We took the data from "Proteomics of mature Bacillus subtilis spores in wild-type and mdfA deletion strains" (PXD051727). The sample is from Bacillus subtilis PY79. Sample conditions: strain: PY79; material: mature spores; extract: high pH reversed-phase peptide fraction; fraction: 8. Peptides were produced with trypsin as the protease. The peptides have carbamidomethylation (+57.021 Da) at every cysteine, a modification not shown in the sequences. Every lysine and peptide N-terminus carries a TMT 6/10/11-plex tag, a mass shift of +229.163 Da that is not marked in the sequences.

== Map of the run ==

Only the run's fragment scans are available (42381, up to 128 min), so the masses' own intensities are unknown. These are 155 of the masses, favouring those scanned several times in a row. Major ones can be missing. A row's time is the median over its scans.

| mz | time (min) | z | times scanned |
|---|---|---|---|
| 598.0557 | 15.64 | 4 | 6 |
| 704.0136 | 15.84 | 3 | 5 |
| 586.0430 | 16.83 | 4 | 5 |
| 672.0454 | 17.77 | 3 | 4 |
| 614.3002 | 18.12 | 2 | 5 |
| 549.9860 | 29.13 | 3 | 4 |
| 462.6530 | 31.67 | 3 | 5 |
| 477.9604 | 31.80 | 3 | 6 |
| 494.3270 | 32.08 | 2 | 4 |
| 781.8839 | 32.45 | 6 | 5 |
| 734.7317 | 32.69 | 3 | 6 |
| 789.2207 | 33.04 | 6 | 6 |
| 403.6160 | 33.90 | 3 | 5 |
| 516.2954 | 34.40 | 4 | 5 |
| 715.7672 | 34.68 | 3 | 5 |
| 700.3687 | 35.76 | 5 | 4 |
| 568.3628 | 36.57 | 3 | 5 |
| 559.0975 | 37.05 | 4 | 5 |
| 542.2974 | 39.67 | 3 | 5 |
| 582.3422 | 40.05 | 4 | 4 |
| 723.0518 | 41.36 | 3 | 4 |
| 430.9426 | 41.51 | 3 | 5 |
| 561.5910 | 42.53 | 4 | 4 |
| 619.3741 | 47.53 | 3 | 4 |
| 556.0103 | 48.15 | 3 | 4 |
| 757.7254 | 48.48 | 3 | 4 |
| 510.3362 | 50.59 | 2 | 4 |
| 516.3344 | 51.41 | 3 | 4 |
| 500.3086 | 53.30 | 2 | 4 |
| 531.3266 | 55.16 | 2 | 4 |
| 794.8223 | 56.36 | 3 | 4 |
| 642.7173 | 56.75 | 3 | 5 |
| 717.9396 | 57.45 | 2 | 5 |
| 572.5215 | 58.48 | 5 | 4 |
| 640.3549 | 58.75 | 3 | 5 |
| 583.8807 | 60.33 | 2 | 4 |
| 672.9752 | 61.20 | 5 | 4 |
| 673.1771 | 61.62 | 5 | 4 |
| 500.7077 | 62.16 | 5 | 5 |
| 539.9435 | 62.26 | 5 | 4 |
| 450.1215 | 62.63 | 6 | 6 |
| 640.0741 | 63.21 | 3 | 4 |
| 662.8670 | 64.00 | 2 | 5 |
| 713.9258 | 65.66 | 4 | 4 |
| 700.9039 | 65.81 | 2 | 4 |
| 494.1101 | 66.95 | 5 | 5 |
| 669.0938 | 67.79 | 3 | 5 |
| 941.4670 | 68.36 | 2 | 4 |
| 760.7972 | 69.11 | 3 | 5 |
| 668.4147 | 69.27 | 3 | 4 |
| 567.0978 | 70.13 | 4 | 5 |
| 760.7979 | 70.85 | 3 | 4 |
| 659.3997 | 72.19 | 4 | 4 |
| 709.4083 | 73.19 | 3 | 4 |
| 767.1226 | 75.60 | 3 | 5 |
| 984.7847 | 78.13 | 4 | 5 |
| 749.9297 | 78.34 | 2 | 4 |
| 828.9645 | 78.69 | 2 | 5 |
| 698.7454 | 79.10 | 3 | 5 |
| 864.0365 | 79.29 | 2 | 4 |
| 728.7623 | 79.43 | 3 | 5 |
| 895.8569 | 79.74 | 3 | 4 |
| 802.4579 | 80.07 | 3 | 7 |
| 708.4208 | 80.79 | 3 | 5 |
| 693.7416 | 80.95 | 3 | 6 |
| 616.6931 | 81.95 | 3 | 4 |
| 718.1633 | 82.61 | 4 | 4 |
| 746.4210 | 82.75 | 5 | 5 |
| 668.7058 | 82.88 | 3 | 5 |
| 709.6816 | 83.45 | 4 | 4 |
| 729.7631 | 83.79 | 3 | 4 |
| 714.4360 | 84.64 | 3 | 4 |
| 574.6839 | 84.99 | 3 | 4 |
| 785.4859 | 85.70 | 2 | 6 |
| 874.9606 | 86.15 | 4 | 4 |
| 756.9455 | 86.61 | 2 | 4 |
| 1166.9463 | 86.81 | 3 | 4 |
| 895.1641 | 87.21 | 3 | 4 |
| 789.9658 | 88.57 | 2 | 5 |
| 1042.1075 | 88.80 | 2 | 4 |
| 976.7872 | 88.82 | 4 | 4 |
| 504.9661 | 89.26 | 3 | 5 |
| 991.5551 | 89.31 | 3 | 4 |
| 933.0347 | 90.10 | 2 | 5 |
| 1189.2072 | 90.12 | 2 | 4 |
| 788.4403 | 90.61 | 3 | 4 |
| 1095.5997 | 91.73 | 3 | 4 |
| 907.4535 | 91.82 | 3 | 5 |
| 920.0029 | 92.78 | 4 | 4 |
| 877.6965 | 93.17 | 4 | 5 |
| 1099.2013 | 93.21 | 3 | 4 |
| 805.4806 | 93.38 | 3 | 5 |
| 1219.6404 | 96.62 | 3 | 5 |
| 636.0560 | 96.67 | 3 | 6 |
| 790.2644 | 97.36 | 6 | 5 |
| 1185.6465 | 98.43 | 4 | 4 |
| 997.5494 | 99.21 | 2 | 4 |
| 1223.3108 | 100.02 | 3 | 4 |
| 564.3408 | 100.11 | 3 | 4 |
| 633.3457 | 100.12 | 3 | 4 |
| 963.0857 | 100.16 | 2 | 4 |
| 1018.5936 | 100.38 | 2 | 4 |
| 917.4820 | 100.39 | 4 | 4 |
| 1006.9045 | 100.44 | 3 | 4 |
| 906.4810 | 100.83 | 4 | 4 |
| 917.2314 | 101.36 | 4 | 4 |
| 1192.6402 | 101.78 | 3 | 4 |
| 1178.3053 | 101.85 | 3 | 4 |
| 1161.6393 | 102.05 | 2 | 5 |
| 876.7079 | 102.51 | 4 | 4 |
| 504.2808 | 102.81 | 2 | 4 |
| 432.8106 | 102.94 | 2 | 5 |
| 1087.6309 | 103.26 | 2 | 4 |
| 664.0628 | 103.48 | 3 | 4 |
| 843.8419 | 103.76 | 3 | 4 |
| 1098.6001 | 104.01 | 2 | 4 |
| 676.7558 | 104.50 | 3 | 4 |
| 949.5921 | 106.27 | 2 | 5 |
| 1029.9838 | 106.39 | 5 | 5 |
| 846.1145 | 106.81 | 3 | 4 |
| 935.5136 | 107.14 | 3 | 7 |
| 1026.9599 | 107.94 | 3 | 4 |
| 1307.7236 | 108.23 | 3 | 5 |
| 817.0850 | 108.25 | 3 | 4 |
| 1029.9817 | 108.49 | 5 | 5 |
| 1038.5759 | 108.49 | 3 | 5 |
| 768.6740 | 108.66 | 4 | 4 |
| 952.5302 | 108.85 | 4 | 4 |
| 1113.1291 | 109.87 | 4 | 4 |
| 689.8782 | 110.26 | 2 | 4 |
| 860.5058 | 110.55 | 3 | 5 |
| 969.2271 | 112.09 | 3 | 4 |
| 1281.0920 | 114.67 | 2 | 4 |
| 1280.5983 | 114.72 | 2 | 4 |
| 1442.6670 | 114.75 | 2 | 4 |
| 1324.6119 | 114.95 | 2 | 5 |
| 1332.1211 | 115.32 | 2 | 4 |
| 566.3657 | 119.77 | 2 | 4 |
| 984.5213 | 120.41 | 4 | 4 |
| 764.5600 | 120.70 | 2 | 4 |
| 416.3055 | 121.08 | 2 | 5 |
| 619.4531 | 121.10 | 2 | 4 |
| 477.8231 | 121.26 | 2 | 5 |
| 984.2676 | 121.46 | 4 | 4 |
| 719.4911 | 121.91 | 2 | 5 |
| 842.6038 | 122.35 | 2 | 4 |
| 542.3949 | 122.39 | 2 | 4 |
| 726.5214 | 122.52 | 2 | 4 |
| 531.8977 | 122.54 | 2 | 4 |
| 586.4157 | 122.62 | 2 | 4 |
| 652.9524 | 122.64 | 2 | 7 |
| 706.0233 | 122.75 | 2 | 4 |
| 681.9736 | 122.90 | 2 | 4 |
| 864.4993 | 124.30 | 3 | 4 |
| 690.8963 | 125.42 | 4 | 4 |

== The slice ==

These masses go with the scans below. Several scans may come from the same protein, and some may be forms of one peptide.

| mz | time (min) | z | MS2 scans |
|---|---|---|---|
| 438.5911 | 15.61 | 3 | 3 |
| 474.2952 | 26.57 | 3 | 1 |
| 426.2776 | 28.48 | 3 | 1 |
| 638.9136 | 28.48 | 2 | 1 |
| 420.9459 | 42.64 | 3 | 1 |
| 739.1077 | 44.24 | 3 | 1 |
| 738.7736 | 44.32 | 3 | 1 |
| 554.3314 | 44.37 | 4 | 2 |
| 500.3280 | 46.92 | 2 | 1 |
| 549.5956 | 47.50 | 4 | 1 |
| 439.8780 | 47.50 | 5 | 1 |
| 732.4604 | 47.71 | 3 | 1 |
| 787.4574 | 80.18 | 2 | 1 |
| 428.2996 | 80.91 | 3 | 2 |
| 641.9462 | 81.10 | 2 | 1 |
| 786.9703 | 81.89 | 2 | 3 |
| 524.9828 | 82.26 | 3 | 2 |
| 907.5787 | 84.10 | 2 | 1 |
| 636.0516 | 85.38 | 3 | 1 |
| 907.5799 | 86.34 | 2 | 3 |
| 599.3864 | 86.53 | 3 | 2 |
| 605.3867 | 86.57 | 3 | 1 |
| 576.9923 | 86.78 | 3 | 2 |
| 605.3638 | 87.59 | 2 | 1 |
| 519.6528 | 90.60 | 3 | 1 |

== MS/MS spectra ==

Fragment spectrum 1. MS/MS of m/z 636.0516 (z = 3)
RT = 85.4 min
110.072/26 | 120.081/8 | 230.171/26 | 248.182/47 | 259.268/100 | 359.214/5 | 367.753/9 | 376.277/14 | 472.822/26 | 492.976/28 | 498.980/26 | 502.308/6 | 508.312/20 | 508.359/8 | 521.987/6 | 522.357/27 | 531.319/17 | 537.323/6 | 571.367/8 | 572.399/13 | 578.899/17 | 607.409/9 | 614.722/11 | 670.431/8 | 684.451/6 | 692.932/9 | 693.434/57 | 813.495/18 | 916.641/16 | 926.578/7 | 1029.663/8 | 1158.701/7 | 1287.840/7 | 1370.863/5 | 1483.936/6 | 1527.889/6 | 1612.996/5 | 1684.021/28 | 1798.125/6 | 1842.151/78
Top candidate: EIVLEILTSM[Oxidation]KR
Certainty: 0.90
Source protein: Delta-aminolevulinic acid dehydratase (hemB, P30950)
Fragment annotation: 230.171 = tag ion, 359.214 = b1, 571.367 = b3, 614.722 = precursor-CH4SO³⁺, 684.451 = b4, 813.495 = b5, 926.578 = b6, 1029.663 = y7-CH4SO, 1158.701 = y8-CH4SO, 1370.863 = y10-CH4SO

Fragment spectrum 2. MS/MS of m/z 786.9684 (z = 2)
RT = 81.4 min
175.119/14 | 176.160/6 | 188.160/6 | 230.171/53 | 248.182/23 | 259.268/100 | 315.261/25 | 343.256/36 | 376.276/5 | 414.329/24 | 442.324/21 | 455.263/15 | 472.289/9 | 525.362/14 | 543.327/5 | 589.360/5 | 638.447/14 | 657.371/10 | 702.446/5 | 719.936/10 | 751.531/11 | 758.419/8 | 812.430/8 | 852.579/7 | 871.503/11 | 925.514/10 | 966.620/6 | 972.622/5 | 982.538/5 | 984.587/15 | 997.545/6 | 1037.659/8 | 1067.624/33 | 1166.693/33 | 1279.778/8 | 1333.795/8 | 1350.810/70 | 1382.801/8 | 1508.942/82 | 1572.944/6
Top candidate: LVM[Oxidation]LLTNAPSIR
Certainty: 0.99
Source protein: Lysine--tRNA ligase (lysS, P37477)
Fragment annotation: 175.119 = y1, 230.171 = tag ion, 315.261 = a1, 343.256 = b1, 414.329 = a2, 442.324 = b2, 455.263 = y4-NH3, 472.289 = y4, 525.362 = b3-CH4SO, 543.327 = y5, 589.360 = b3, 638.447 = b4-CH4SO, 657.371 = y6, 702.446 = b4, 751.531 = b5-CH4SO, 758.419 = y7, 852.579 = b6-CH4SO, 871.503 = y8, 966.620 = b7-CH4SO, 984.587 = y9, 1037.659 = b8-CH4SO, 1067.624 = y10-CH4SO, 1166.693 = y11-CH4SO, 1572.944 = precursor

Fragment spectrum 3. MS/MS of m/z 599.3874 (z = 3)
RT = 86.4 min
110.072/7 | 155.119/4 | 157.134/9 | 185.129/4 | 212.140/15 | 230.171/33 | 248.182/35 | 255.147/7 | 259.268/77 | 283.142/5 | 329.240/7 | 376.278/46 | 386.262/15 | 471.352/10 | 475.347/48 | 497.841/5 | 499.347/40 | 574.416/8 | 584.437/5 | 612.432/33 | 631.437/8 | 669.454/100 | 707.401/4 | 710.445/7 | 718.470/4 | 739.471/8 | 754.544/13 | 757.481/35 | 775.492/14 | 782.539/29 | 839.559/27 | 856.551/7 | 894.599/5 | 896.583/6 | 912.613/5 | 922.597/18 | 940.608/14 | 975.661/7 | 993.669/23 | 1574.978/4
Top candidate: unknown

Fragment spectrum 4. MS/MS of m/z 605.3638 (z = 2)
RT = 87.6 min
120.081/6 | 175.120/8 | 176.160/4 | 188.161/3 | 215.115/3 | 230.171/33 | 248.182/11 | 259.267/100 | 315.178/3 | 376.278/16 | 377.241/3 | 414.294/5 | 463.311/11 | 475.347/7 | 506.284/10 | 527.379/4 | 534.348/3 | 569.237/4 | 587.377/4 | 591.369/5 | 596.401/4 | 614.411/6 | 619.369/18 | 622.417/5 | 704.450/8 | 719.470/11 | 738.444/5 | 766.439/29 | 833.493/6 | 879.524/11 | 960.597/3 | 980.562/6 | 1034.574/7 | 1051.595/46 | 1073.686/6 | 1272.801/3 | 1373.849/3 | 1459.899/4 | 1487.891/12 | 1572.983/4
Top candidate: FELFIVGR
Certainty: 0.99
Source protein: Lysine--tRNA ligase (lysS, P37477)
Fragment annotation: 120.081 = imm F, 175.120 = y1, 215.115 = y2-NH3, 230.171 = tag ion, 377.241 = b1, 506.284 = b2, 591.369 = y5, 619.369 = b3, 704.450 = y6, 738.444 = a4, 766.439 = b4, 833.493 = y7, 879.524 = b5

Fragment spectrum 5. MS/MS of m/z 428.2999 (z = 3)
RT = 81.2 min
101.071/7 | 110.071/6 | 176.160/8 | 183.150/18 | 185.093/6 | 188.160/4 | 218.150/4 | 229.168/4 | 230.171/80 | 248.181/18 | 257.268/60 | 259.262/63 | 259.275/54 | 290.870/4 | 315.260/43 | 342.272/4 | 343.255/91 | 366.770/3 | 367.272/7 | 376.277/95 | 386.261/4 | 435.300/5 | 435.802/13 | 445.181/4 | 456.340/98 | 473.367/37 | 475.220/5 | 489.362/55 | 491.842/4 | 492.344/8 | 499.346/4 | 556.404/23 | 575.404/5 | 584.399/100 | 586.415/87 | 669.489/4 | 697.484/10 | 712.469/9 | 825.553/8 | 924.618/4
Top candidate: ILQLPIK
Certainty: 0.99
Source protein: Homoserine dehydrogenase (hom, P19582)
Fragment annotation: 101.071 = imm Q, 230.171 = tag ion, 315.260 = a1, 343.255 = b1, 376.277 = y1, 456.340 = b2, 489.362 = y2, 556.404 = a3, 584.399 = b3, 586.415 = y3, 669.489 = a4, 697.484 = b4

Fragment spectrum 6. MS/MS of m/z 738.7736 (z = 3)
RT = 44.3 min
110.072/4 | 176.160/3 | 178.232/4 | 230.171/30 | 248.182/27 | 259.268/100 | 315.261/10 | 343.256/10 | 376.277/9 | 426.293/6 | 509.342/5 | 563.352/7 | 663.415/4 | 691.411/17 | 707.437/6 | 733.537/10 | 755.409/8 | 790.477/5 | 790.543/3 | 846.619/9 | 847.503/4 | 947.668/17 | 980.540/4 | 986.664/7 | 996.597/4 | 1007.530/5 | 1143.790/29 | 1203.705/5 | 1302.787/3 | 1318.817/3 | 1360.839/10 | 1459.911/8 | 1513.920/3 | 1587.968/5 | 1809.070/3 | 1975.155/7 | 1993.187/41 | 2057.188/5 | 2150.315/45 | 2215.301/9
Top candidate: LM[Oxidation]HQVGCPVTIKK
Certainty: 0.99
Source protein: Homoserine dehydrogenase (hom, P19582)
Fragment annotation: 110.072 = imm H, 230.171 = tag ion, 315.261 = a1, 343.256 = b1, 376.277 = y1, 426.293 = b2-CH4SO, 563.352 = b3-CH4SO, 691.411 = b4-CH4SO, 733.537 = y2, 755.409 = b4, 790.477 = b5-CH4SO, 846.619 = y3, 847.503 = b6-CH4SO, 947.668 = y4, 1007.530 = b7-CH4SO, 1143.790 = y6, 1360.839 = y8, 1459.911 = y9, 1587.968 = y10

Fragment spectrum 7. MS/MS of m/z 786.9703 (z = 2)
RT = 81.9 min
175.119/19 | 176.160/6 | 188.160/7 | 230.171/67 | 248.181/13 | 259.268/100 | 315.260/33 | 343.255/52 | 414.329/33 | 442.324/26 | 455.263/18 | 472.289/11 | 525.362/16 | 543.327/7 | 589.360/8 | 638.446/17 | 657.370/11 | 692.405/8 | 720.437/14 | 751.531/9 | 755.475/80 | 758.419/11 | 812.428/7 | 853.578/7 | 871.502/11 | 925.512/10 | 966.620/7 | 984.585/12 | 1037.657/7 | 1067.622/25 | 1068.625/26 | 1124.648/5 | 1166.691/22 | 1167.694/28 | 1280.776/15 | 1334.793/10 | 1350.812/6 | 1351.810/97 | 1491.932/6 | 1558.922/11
The same precursor as scan 2. Shared peaks include that scan's b3, y1, y4, y5, y6, y7, y8 and y9.
Top candidate: LVM[Oxidation]LLTNAPSIR
Certainty: 0.99
Source protein: Lysine--tRNA ligase (lysS, P37477)
Fragment annotation: 175.119 = y1, 230.171 = tag ion, 315.260 = a1, 343.255 = b1, 414.329 = a2, 442.324 = b2, 455.263 = y4-NH3, 472.289 = y4, 525.362 = b3-CH4SO, 543.327 = y5, 589.360 = b3, 638.446 = b4-CH4SO, 657.370 = y6, 751.531 = b5-CH4SO, 758.419 = y7, 871.502 = y8, 966.620 = b7-CH4SO, 984.585 = y9, 1037.657 = b8-CH4SO, 1067.622 = y10-CH4SO, 1068.625 = y10-CH4SO+i, 1166.691 = y11-CH4SO, 1167.694 = y11-CH4SO+i

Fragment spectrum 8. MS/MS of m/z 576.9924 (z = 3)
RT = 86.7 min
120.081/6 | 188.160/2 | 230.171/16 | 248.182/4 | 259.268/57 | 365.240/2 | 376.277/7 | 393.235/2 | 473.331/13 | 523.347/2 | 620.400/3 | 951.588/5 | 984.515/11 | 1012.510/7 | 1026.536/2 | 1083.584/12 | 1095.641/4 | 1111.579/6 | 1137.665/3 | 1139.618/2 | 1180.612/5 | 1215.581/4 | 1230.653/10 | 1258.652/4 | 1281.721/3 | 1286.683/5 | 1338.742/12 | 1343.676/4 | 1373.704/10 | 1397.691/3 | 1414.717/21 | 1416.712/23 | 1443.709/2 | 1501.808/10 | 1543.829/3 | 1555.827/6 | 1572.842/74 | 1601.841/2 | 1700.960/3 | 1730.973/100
Top candidate: FTDRFELFIVGR
Certainty: 0.60
Alternative assignments: other (0.40)
Source protein: Lysine--tRNA ligase (lysS, P37477), if the peptide is right
Fragment annotation: 120.081 = imm F, 230.171 = tag ion

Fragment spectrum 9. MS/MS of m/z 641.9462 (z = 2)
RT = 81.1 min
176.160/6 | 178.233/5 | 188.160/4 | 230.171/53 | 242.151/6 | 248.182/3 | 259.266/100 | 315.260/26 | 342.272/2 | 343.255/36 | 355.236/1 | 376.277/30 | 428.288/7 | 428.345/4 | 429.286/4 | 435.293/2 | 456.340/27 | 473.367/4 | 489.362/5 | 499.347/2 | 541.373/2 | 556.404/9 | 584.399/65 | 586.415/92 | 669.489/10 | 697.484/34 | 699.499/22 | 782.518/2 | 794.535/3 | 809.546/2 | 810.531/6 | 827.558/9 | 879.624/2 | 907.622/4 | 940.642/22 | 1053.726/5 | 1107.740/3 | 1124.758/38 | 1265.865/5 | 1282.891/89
The same neutral mass as scan 5, in a different charge state and at about the same time. The peaks in common include that scan's b1, b2, b3, b4, y1, y2 and y3.
Top candidate: ILQLPIK
Certainty: 0.99
Source protein: Homoserine dehydrogenase (hom, P19582)
Fragment annotation: 230.171 = tag ion, 242.151 = internal LQ, 315.260 = a1, 343.255 = b1, 355.236 = internal LQL, 376.277 = y1, 428.345 = a2, 456.340 = b2, 489.362 = y2, 556.404 = a3, 584.399 = b3, 586.415 = y3, 669.489 = a4, 697.484 = b4, 699.499 = y4, 794.535 = b5, 810.531 = y5-NH3, 827.558 = y5, 879.624 = a6, 907.622 = b6, 940.642 = y6, 1282.891 = precursor

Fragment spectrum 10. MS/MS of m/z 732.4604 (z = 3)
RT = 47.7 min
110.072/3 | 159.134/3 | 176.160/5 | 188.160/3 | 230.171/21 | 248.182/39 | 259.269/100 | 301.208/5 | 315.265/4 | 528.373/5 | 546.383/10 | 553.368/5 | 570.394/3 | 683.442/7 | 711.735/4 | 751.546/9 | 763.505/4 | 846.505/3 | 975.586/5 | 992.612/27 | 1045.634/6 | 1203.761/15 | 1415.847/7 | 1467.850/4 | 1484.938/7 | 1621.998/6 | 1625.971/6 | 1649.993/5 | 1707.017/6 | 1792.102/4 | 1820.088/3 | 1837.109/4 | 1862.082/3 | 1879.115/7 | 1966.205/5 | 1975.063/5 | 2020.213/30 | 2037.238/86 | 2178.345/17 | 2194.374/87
Top candidate: ALRPLPDKYHGLK
Certainty: 0.99
Source protein: Lysine--tRNA ligase (lysS, P37477)
Fragment annotation: 110.072 = imm H, 230.171 = tag ion, 301.208 = b1, 528.373 = y3-H2O, 546.383 = y3, 553.368 = b3-NH3, 570.394 = b3, 683.442 = y4, 763.505 = b5-NH3, 846.505 = y5, 975.586 = b7-NH3, 992.612 = b7, 1203.761 = y6, 1415.847 = y8, 1621.998 = a10, 1625.971 = y10, 1649.993 = b10, 1707.017 = b11, 1792.102 = a12, 1820.088 = b12

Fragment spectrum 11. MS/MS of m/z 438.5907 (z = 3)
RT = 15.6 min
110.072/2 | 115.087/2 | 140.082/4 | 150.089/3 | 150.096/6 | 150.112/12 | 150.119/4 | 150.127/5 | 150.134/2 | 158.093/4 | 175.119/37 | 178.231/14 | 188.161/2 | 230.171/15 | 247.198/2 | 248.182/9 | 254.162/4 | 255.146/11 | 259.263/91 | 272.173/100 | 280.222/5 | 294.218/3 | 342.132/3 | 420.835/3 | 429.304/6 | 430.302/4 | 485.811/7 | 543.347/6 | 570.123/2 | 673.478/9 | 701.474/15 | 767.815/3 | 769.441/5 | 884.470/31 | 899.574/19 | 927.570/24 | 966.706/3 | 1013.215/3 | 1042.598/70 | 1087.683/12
Top candidate: KNPEDPR
Certainty: 0.99
Source protein: Lysine--tRNA ligase (lysS, P37477)
Fragment annotation: 158.093 = y1-NH3, 175.119 = y1, 230.171 = tag ion, 254.162 = y2-H2O, 255.146 = y2-NH3, 272.173 = y2, 294.218 = b1²⁺, 342.132 = internal PED, 673.478 = a2, 701.474 = b2, 899.574 = a4, 927.570 = b4, 1042.598 = b5

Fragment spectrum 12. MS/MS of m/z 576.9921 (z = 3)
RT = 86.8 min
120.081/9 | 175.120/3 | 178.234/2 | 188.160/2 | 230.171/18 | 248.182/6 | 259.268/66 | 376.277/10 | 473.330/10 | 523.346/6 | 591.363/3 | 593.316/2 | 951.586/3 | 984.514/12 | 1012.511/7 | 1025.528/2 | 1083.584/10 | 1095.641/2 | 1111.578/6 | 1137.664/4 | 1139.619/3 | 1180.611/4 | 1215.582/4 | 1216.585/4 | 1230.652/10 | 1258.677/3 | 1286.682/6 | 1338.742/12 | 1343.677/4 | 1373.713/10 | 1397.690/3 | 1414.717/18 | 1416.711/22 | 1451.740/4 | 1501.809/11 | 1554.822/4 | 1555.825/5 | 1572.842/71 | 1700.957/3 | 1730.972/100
Against scan 4, the neutral mass is about 519.24 Da heavier. Recurring here: scan 4's y1 and y5. Moved by the same mass: that scan's b2 to 1025.528 (b6 here).
Top candidate: FTDRFELFIVGR
Certainty: 0.90
Source protein: Lysine--tRNA ligase (lysS, P37477)
Fragment annotation: 120.081 = imm F, 175.120 = y1, 230.171 = tag ion, 591.363 = y5, 593.316 = b3, 1025.528 = b6

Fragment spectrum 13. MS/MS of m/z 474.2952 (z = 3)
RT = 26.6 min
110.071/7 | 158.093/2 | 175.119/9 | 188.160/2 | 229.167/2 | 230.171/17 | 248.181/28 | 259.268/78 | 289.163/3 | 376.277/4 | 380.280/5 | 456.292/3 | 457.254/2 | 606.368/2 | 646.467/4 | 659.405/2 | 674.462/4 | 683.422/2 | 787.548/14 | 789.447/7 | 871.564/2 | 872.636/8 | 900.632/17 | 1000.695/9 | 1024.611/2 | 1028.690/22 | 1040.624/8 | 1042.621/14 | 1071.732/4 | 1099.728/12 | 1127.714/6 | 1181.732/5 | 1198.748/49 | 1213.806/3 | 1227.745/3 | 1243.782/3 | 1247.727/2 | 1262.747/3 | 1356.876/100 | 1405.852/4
Top candidate: SKIIQAM[Oxidation]R
Certainty: 0.99
Source protein: Lysine--tRNA ligase (lysS, P37477)
Fragment annotation: 158.093 = y1-NH3, 175.119 = y1, 230.171 = tag ion, 457.254 = y4-CH4SO, 646.467 = a2, 674.462 = b2, 683.422 = y6-CH4SO, 787.548 = b3, 872.636 = a4, 900.632 = b4, 1000.695 = a5, 1028.690 = b5, 1071.732 = a6, 1099.728 = b6

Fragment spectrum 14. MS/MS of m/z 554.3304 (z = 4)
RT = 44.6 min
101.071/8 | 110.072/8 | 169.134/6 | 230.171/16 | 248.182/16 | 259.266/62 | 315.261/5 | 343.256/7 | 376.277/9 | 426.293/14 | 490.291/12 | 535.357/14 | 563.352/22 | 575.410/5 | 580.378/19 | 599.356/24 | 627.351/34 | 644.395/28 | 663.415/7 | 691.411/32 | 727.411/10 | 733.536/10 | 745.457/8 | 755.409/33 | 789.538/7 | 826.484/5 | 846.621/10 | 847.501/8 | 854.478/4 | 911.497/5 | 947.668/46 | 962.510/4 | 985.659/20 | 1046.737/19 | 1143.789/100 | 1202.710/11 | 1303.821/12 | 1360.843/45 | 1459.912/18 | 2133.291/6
The same neutral mass as scan 6, at another charge and at about the same time. Recurring here: that scan's b4, y1, y2, y3, y4, y6, y8 and y9.
Top candidate: LM[Oxidation]HQVGCPVTIKK
Certainty: 0.99
Source protein: Homoserine dehydrogenase (hom, P19582)
Fragment annotation: 101.071 = imm Q, 110.072 = imm H, 230.171 = tag ion, 315.261 = a1, 343.256 = b1, 376.277 = y1, 426.293 = b2-CH4SO, 490.291 = b2, 563.352 = b3-CH4SO, 599.356 = a3, 627.351 = b3, 691.411 = b4-CH4SO, 727.411 = a4, 733.536 = y2, 755.409 = b4, 826.484 = a5, 846.621 = y3, 847.501 = b6-CH4SO, 854.478 = b5, 911.497 = b6, 947.668 = y4, 1046.737 = y5, 1143.789 = y6, 1303.821 = y7, 1360.843 = y8, 1459.912 = y9

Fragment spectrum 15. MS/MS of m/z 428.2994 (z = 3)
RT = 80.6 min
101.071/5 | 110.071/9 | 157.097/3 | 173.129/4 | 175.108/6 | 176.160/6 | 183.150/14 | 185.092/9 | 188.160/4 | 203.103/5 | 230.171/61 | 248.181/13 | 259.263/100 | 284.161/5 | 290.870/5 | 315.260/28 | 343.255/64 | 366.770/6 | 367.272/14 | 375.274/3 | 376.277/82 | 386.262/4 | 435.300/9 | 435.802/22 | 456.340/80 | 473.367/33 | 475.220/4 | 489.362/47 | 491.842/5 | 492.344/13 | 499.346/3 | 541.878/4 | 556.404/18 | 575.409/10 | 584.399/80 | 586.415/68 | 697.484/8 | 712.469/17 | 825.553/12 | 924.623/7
The same neutral mass as scan 9, at another charge and at about the same time. Recurring here: scan 9's b1, b2, b3, b4, y1, y2 and y3.
Top candidate: ILQLPIK
Certainty: 0.99
Source protein: Homoserine dehydrogenase (hom, P19582)
Fragment annotation: 101.071 = imm Q, 230.171 = tag ion, 315.260 = a1, 343.255 = b1, 376.277 = y1, 456.340 = b2, 489.362 = y2, 556.404 = a3, 584.399 = b3, 586.415 = y3, 697.484 = b4

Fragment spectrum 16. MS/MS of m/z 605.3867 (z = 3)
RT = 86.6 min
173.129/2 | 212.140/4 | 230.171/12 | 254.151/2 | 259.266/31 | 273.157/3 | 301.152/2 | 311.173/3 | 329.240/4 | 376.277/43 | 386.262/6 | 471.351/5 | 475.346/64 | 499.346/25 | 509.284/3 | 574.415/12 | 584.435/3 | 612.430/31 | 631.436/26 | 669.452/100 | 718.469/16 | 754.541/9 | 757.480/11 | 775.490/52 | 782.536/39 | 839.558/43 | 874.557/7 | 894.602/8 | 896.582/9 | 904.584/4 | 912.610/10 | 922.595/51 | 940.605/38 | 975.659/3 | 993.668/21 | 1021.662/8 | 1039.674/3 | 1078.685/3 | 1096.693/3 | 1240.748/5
Top candidate: VGLLGLGTVGSGVVK
Certainty: 0.99
Source protein: Homoserine dehydrogenase (hom, P19582)
Fragment annotation: 230.171 = tag ion, 301.152 = internal VGSG, 329.240 = b1, 376.277 = y1, 386.262 = b2, 471.351 = a3, 475.346 = y2, 499.346 = b3, 574.415 = y3, 584.435 = a4, 612.430 = b4, 631.436 = y4, 669.452 = b5, 718.469 = y5, 754.541 = a6, 757.480 = y6-H2O, 775.490 = y6, 782.536 = b6, 839.558 = b7, 874.557 = y7, 912.610 = a8, 922.595 = b8-H2O, 940.605 = b8, 1021.662 = b9-H2O, 1039.674 = b9, 1078.685 = b10-H2O, 1096.693 = b10, 1240.748 = b12

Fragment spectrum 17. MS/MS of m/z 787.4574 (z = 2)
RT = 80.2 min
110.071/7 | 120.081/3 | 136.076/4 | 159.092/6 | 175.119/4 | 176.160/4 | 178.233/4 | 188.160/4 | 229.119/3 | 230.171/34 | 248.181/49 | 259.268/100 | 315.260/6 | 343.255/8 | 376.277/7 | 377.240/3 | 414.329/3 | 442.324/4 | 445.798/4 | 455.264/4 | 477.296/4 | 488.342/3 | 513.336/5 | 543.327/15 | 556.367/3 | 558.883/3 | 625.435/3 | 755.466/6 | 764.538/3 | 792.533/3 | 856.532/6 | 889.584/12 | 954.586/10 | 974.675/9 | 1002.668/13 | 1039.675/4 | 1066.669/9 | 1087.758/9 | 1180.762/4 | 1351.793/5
Top candidate: LVM[Oxidation]LLTN[Deamidated]APSIR
Certainty: 0.35
Alternative assignments: other (0.65)
Source protein: Lysine--tRNA ligase (lysS, P37477), if the peptide is right
Fragment annotation: 175.119 = y1, 230.171 = tag ion, 315.260 = a1, 343.255 = b1, 414.329 = a2, 442.324 = b2, 455.264 = y4-NH3, 543.327 = y5, 755.466 = precursor-CH4SO²⁺

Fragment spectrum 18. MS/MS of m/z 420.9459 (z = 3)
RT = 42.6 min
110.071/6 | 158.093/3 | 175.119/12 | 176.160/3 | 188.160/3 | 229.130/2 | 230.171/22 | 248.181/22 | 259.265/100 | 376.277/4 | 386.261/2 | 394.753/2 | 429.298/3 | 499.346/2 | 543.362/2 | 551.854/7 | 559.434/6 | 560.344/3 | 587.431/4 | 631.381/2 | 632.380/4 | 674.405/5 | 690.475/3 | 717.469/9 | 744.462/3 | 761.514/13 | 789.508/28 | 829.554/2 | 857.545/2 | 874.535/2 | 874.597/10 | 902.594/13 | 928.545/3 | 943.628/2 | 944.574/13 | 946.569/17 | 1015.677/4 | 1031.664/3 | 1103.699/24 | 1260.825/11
Top candidate: KMAILAR
Certainty: 0.99
Source protein: Homoserine dehydrogenase (hom, P19582)
Fragment annotation: 158.093 = y1-NH3, 175.119 = y1, 229.130 = y2-NH3, 230.171 = tag ion, 543.362 = y5, 559.434 = a1, 587.431 = b1, 674.405 = y6, 690.475 = a2, 761.514 = a3, 789.508 = b3, 874.597 = a4, 902.594 = b4, 1015.677 = b5, 1260.825 = precursor

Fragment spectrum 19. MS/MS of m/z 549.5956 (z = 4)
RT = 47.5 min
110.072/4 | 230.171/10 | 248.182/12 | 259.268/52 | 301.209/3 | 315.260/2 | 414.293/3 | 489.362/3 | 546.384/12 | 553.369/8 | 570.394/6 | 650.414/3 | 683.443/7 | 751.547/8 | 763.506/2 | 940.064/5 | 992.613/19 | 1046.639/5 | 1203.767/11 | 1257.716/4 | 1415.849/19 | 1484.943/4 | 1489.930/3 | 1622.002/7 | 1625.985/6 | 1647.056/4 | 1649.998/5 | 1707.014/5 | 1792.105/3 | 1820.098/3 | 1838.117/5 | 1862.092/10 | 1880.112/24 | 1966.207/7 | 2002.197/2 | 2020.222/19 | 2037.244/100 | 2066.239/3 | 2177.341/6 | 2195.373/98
The same neutral mass as scan 10, at another charge and at about the same time. Recurring here: that scan's b10, b11, b12, y3, y4, y6, y8 and y10.
Top candidate: ALRPLPDKYHGLK
Certainty: 0.99
Source protein: Lysine--tRNA ligase (lysS, P37477)
Fragment annotation: 110.072 = imm H, 230.171 = tag ion, 301.209 = b1, 414.293 = b2, 489.362 = y2, 546.384 = y3, 553.369 = b3-NH3, 570.394 = b3, 683.443 = y4, 763.506 = b5-NH3, 992.613 = b7, 1203.767 = y6, 1415.849 = y8, 1622.002 = a10, 1625.985 = y10, 1649.998 = b10, 1707.014 = b11, 1792.105 = a12, 1820.098 = b12, 2195.373 = precursor

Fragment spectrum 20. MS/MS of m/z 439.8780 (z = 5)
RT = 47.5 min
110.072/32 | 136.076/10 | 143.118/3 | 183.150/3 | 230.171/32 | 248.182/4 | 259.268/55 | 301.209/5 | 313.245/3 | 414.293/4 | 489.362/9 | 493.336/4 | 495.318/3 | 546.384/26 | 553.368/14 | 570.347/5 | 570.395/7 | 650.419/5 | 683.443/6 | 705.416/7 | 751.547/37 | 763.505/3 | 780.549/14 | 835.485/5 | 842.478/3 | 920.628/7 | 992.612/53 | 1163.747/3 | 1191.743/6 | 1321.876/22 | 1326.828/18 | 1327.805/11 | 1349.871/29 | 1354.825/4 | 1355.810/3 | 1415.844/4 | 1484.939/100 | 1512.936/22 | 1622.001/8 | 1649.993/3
Same neutral mass as scan 19, at another charge and at about the same time. Shared peaks include that scan's b2, b3, b7, b10, y2, y3, y4 and y8.
Top candidate: ALRPLPDKYHGLK
Certainty: 0.99
Source protein: Lysine--tRNA ligase (lysS, P37477)
Fragment annotation: 110.072 = imm H, 136.076 = imm Y, 230.171 = tag ion, 301.209 = b1, 414.293 = b2, 489.362 = y2, 546.384 = y3, 553.368 = b3-NH3, 570.347 = internal PDK, 570.395 = b3, 650.419 = b4-NH3, 683.443 = y4, 763.505 = b5-NH3, 992.612 = b7, 1321.876 = a8, 1349.871 = b8, 1415.844 = y8, 1484.939 = a9, 1512.936 = b9, 1622.001 = a10, 1649.993 = b10

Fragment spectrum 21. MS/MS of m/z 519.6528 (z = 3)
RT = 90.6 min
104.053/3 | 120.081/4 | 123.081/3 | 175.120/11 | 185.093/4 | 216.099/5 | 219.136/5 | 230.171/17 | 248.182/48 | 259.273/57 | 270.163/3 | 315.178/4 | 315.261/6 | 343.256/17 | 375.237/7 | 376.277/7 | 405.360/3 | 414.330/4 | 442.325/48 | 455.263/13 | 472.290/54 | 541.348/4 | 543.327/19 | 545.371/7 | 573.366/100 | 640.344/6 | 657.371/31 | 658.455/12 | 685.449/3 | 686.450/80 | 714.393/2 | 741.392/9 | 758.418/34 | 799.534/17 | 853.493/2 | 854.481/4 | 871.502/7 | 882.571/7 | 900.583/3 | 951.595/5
Relative to scan 2, the neutral mass is about 15.99 Da lighter. Recurring here: scan 2's b1, b2, y1, y4, y5, y6, y7 and y8. Shifted by that mass: that scan's b3 to 573.366, b4 to 686.450.
Top candidate: LVMLLTNAPSIR
Certainty: 0.99
Source protein: Lysine--tRNA ligase (lysS, P37477)
Fragment annotation: 104.053 = imm M, 175.120 = y1, 185.093 = internal PS, 216.099 = internal TN, 230.171 = tag ion, 315.261 = a1, 343.256 = b1, 375.237 = y3, 414.330 = a2, 442.325 = b2, 455.263 = y4-NH3, 472.290 = y4, 543.327 = y5, 545.371 = a3, 573.366 = b3, 640.344 = y6-NH3, 657.371 = y6, 658.455 = a4, 686.450 = b4, 741.392 = y7-NH3, 758.418 = y7, 799.534 = b5, 853.493 = y8-H2O, 854.481 = y8-NH3, 871.502 = y8, 882.571 = b6-H2O, 900.583 = b6

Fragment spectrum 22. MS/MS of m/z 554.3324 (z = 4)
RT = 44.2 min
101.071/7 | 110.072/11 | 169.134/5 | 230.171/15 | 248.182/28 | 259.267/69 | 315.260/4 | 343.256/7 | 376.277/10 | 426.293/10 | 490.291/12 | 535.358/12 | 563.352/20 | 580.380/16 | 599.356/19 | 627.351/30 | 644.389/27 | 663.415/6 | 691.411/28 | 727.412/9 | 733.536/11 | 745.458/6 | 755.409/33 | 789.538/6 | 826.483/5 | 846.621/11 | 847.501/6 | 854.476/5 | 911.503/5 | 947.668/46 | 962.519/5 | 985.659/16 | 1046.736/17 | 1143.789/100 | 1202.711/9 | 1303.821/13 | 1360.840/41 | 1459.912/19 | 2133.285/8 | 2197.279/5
Same neutral mass as scan 6, in a different charge state and at about the same time. Recurring here: scan 6's b4, y1, y2, y3, y4, y6, y8 and y9.
Top candidate: LM[Oxidation]HQVGCPVTIKK
Certainty: 0.99
Source protein: Homoserine dehydrogenase (hom, P19582)
Fragment annotation: 101.071 = imm Q, 110.072 = imm H, 230.171 = tag ion, 315.260 = a1, 343.256 = b1, 376.277 = y1, 426.293 = b2-CH4SO, 490.291 = b2, 563.352 = b3-CH4SO, 599.356 = a3, 627.351 = b3, 691.411 = b4-CH4SO, 727.412 = a4, 733.536 = y2, 755.409 = b4, 826.483 = a5, 846.621 = y3, 847.501 = b6-CH4SO, 854.476 = b5, 911.503 = b6, 947.668 = y4, 1046.736 = y5, 1143.789 = y6, 1303.821 = y7, 1360.840 = y8, 1459.912 = y9

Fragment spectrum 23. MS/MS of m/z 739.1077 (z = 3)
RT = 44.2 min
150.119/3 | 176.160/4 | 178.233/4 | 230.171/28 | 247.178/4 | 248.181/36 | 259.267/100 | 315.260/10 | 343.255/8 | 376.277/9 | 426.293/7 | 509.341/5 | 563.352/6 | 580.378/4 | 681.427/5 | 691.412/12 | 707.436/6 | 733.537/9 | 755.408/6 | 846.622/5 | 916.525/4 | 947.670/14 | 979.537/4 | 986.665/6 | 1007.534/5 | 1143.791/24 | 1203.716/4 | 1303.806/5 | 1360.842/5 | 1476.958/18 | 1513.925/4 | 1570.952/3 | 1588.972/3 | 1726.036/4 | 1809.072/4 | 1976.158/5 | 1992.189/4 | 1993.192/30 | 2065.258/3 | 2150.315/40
Top candidate: LM[Oxidation]HQVGCPVTIKK selected as M+1
Certainty: 0.98
Source protein: Homoserine dehydrogenase (hom, P19582)
Fragment annotation: 230.171 = tag ion, 315.260 = a1, 343.255 = b1, 376.277 = y1, 426.293 = b2-CH4SO, 563.352 = b3-CH4SO, 691.412 = b4-CH4SO, 733.537 = y2, 755.408 = b4, 846.622 = y3, 947.670 = y4, 1007.534 = b7-CH4SO, 1143.791 = y6, 1360.842 = y8, 1570.952 = y10-NH3

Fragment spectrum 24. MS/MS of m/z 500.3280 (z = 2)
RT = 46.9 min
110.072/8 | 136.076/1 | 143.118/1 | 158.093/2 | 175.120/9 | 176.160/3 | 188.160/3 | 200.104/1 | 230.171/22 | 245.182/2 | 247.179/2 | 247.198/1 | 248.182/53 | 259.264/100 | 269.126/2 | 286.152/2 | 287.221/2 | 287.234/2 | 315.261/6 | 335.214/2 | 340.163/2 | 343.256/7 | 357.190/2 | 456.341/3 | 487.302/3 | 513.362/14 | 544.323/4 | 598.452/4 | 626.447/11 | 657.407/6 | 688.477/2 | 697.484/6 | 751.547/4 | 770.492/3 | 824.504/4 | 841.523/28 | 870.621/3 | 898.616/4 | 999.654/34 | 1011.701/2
Top candidate: LIGIAQR
Certainty: 0.99
Source protein: Homoserine dehydrogenase (hom, P19582)
Fragment annotation: 158.093 = y1-NH3, 175.120 = y1, 230.171 = tag ion, 286.152 = y2-NH3, 315.261 = a1, 343.256 = b1, 357.190 = y3-NH3, 456.341 = b2, 487.302 = y4, 513.362 = b3, 544.323 = y5, 598.452 = a4, 626.447 = b4, 657.407 = y6, 697.484 = b5, 999.654 = precursor

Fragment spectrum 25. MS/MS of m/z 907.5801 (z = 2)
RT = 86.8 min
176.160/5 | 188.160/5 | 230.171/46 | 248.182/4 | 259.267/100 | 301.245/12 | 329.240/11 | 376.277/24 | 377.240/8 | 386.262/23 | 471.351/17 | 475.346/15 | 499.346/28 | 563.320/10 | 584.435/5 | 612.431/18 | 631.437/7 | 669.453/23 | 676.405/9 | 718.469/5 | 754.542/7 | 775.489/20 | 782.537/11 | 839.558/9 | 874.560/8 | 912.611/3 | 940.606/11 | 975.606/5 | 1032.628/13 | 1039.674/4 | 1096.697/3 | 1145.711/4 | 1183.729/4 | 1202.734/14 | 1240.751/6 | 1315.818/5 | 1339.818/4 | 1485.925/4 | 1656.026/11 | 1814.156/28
Same neutral mass as scan 16, at another charge and at about the same time. Shared peaks include scan 16's b10, b12, y1, y2, y4, y5, y6 and y7.
Top candidate: VGLLGLGTVGSGVVK
Certainty: 0.99
Source protein: Homoserine dehydrogenase (hom, P19582)
Fragment annotation: 230.171 = tag ion, 301.245 = a1, 329.240 = b1, 376.277 = y1, 386.262 = b2, 471.351 = a3, 475.346 = y2, 499.346 = b3, 584.435 = a4, 612.431 = b4, 631.437 = y4, 669.453 = b5, 718.469 = y5, 754.542 = a6, 775.489 = y6, 782.537 = b6, 839.558 = b7, 874.560 = y7, 912.611 = a8, 940.606 = b8, 975.606 = y8, 1032.628 = y9, 1039.674 = b9, 1096.697 = b10, 1145.711 = y10, 1183.729 = b11, 1202.734 = y11, 1240.751 = b12, 1315.818 = y12, 1339.818 = b13, 1485.925 = y14, 1814.156 = precursor

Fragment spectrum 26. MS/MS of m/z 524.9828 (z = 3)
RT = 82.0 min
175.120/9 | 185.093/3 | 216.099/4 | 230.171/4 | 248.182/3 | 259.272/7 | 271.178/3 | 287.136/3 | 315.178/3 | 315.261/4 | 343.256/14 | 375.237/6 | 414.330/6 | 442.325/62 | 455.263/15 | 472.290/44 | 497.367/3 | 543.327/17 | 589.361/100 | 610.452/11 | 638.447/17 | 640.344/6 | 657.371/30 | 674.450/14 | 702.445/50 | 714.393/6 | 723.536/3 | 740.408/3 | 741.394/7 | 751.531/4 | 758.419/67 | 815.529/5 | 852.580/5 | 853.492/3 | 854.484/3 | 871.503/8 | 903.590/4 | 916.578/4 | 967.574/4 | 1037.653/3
Same neutral mass as scan 7, in a different charge state and at about the same time. The peaks in common include scan 7's b2, b3, y1, y4, y5, y6, y7 and y8.
Top candidate: LVM[Oxidation]LLTNAPSIR
Certainty: 0.99
Source protein: Lysine--tRNA ligase (lysS, P37477)
Fragment annotation: 175.120 = y1, 185.093 = internal PS, 216.099 = internal TN, 230.171 = tag ion, 271.178 = y2-NH3, 287.136 = internal TNA, 315.261 = a1, 343.256 = b1, 375.237 = y3, 414.330 = a2, 442.325 = b2, 455.263 = y4-NH3, 472.290 = y4, 543.327 = y5, 589.361 = b3, 638.447 = b4-CH4SO, 640.344 = y6-NH3, 657.371 = y6, 674.450 = a4, 702.445 = b4, 740.408 = y7-H2O, 741.394 = y7-NH3, 751.531 = b5-CH4SO, 758.419 = y7, 815.529 = b5, 852.580 = b6-CH4SO, 853.492 = y8-H2O, 854.484 = y8-NH3, 871.503 = y8, 916.578 = b6

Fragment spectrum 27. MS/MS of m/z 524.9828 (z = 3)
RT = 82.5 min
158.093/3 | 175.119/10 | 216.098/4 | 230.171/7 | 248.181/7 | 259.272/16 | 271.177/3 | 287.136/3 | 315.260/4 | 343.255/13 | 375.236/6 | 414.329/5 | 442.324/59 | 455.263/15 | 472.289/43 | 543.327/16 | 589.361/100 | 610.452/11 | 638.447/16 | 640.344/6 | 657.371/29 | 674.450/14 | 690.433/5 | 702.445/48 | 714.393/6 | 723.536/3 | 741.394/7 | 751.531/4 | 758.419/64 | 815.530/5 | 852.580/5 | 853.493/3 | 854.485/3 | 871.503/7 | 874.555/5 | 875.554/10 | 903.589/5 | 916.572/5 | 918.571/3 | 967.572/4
The same precursor as scan 26. The peaks in common include that scan's b6, y1, y3, y4, y5, y6, y7 and y8.
Top candidate: LVM[Oxidation]LLTNAPSIR
Certainty: 0.99
Source protein: Lysine--tRNA ligase (lysS, P37477)
Fragment annotation: 158.093 = y1-NH3, 175.119 = y1, 216.098 = internal TN, 230.171 = tag ion, 271.177 = y2-NH3, 287.136 = internal TNA, 315.260 = a1, 343.255 = b1, 375.236 = y3, 414.329 = a2, 442.324 = b2, 455.263 = y4-NH3, 472.289 = y4, 543.327 = y5, 589.361 = b3, 638.447 = b4-CH4SO, 640.344 = y6-NH3, 657.371 = y6, 674.450 = a4, 702.445 = b4, 741.394 = y7-NH3, 751.531 = b5-CH4SO, 758.419 = y7, 815.530 = b5, 852.580 = b6-CH4SO, 853.493 = y8-H2O, 871.503 = y8, 916.572 = b6

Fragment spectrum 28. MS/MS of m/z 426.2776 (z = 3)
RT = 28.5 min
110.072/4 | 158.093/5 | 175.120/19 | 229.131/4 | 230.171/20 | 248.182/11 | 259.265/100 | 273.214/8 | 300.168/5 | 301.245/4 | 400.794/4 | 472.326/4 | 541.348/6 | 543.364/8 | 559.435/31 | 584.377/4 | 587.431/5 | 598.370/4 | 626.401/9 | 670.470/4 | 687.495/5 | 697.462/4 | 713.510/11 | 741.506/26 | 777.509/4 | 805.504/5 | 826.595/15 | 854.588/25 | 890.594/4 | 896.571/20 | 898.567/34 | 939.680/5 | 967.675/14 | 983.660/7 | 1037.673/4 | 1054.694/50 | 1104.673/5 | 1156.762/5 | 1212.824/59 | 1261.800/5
Against scan 18, this peptide measures about 16.00 Da heavier. Recurring here: scan 18's b1, y1 and y5. Shifted by that mass: that scan's b3 to 805.504.
Top candidate: KM[Oxidation]AILAR
Certainty: 0.90
Source protein: Homoserine dehydrogenase (hom, P19582)
Fragment annotation: 158.093 = y1-NH3, 175.120 = y1, 229.131 = y2-NH3, 230.171 = tag ion, 472.326 = y4, 543.364 = y5, 559.435 = a1, 587.431 = b1, 626.401 = y6-CH4SO, 670.470 = b2-CH4SO, 741.506 = b3-CH4SO, 777.509 = a3, 805.504 = b3, 854.588 = b4-CH4SO, 967.675 = b5-CH4SO

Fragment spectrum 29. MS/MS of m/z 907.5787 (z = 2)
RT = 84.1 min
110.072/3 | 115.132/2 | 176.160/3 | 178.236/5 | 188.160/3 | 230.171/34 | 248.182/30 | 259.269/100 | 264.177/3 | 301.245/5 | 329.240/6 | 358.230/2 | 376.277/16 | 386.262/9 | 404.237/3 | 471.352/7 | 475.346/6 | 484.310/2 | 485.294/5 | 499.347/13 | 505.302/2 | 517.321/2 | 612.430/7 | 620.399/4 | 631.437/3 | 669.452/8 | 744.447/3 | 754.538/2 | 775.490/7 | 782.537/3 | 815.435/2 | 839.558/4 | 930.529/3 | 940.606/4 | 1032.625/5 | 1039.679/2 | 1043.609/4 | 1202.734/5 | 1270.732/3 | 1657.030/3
The same precursor as scan 25, but 3 min earlier. Recurring here: that scan's b8, b9, y1, y2, y4, y6, y9 and y11.
Top candidate: VGLLGLGTVGSGVVK
Certainty: 0.99
Source protein: Homoserine dehydrogenase (hom, P19582)
Fragment annotation: 230.171 = tag ion, 301.245 = a1, 329.240 = b1, 376.277 = y1, 386.262 = b2, 471.352 = a3, 475.346 = y2, 499.347 = b3, 612.430 = b4, 631.437 = y4, 669.452 = b5, 754.538 = a6, 775.490 = y6, 782.537 = b6, 839.558 = b7, 940.606 = b8, 1032.625 = y9, 1039.679 = b9, 1202.734 = y11

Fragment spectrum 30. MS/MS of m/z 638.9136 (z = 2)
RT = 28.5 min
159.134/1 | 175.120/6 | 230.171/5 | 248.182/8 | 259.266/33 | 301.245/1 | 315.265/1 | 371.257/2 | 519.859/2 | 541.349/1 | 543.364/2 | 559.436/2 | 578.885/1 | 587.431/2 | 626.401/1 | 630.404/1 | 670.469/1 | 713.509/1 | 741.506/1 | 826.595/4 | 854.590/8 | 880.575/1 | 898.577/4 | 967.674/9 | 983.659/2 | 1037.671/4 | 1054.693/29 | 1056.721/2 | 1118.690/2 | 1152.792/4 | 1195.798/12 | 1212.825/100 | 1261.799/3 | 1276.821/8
The same neutral mass as scan 28, in a different charge state and at about the same time. Recurring here: scan 28's b1, y1 and y5.
Top candidate: KM[Oxidation]AILAR
Certainty: 0.90
Source protein: Homoserine dehydrogenase (hom, P19582)
Fragment annotation: 175.120 = y1, 230.171 = tag ion, 543.364 = y5, 559.436 = a1, 587.431 = b1, 626.401 = y6-CH4SO, 630.404 = precursor-NH3²⁺, 670.469 = b2-CH4SO, 741.506 = b3-CH4SO, 854.590 = b4-CH4SO, 967.674 = b5-CH4SO, 1276.821 = precursor

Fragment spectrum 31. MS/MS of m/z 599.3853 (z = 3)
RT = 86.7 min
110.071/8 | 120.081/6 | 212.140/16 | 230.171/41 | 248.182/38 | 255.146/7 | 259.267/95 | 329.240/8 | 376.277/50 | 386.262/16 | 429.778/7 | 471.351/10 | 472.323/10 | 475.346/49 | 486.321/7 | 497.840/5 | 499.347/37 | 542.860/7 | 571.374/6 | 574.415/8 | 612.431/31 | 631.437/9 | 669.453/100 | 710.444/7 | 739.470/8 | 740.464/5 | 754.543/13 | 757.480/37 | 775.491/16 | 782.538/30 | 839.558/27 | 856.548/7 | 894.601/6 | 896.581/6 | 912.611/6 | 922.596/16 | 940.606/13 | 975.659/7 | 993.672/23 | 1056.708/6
Compared with scan 16, this peptide measures about 18.00 Da lighter. Recurring here: scan 16's b5, b6, b7, b8, y1, y2, y3 and y4. Moved by the same mass: that scan's y6 to 757.480, y7 to 856.548.
Top candidate: VGLLGLGTVGS[Dehydrated]GVVK
Certainty: 0.85
Alternative assignments: other (0.15)
Source protein: Homoserine dehydrogenase (hom, P19582)
Fragment annotation: 230.171 = tag ion, 329.240 = b1, 376.277 = y1, 386.262 = b2, 471.351 = a3, 475.346 = y2, 499.347 = b3, 574.415 = y3, 612.431 = b4, 631.437 = y4, 669.453 = b5, 739.470 = y6-H2O, 754.543 = a6, 757.480 = y6, 782.538 = b6, 839.558 = b7, 856.548 = y7, 912.611 = a8, 922.596 = b8-H2O, 940.606 = b8

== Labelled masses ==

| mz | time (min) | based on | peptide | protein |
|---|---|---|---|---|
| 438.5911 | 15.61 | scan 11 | KNPEDPR | lysS |
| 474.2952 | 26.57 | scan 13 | SKIIQAM[Oxidation]R | lysS |
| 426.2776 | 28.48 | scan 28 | KM[Oxidation]AILAR | hom |
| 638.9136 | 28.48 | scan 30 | KM[Oxidation]AILAR | hom |
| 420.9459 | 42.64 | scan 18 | KMAILAR | hom |
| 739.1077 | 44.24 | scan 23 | LM[Oxidation]HQVGCPVTIKK selected as M+1 | hom |
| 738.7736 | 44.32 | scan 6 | LM[Oxidation]HQVGCPVTIKK | hom |
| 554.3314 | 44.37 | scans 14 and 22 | LM[Oxidation]HQVGCPVTIKK | hom |
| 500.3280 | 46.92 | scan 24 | LIGIAQR | hom |
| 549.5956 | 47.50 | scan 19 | ALRPLPDKYHGLK | lysS |
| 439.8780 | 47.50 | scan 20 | ALRPLPDKYHGLK | lysS |
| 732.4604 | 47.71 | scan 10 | ALRPLPDKYHGLK | lysS |
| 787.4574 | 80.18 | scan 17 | LVM[Oxidation]LLTN[Deamidated]APSIR (only a guess) | lysS, if the peptide is right |
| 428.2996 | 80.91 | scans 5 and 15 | ILQLPIK | hom |
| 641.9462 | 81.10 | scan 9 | ILQLPIK | hom |
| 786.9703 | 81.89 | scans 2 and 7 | LVM[Oxidation]LLTNAPSIR | lysS |
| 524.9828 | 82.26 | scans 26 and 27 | LVM[Oxidation]LLTNAPSIR | lysS |
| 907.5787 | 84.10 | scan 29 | VGLLGLGTVGSGVVK | hom |
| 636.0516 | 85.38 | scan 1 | EIVLEILTSM[Oxidation]KR | hemB |
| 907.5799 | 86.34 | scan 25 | VGLLGLGTVGSGVVK | hom |
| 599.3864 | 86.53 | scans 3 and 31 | VGLLGLGTVGS[Dehydrated]GVVK | hom |
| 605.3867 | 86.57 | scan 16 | VGLLGLGTVGSGVVK | hom |
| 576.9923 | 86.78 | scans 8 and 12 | FTDRFELFIVGR | lysS |
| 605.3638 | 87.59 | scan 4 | FELFIVGR | lysS |
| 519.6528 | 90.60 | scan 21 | LVMLLTNAPSIR | lysS |

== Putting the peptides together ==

- Scans 2, 4, 7, 10, 11, 12, 13, 19, 20, 21, 26 and 27: 6 peptides of Lysine--tRNA ligase (lysS, P37477). These scans cover residues 145-157, 184-191, 398-416 and 477-488 of its 499 residues. Scans 8 and 17 may belong here too.
- Scans 5, 6, 9, 14, 15, 16, 18, 22, 23, 24, 25, 28, 29, 30 and 31: 5 peptides of Homoserine dehydrogenase (hom, P19582). These scans cover residues 6-20, 29-41, 205-211, 248-254 and 379-385 of its 433 residues.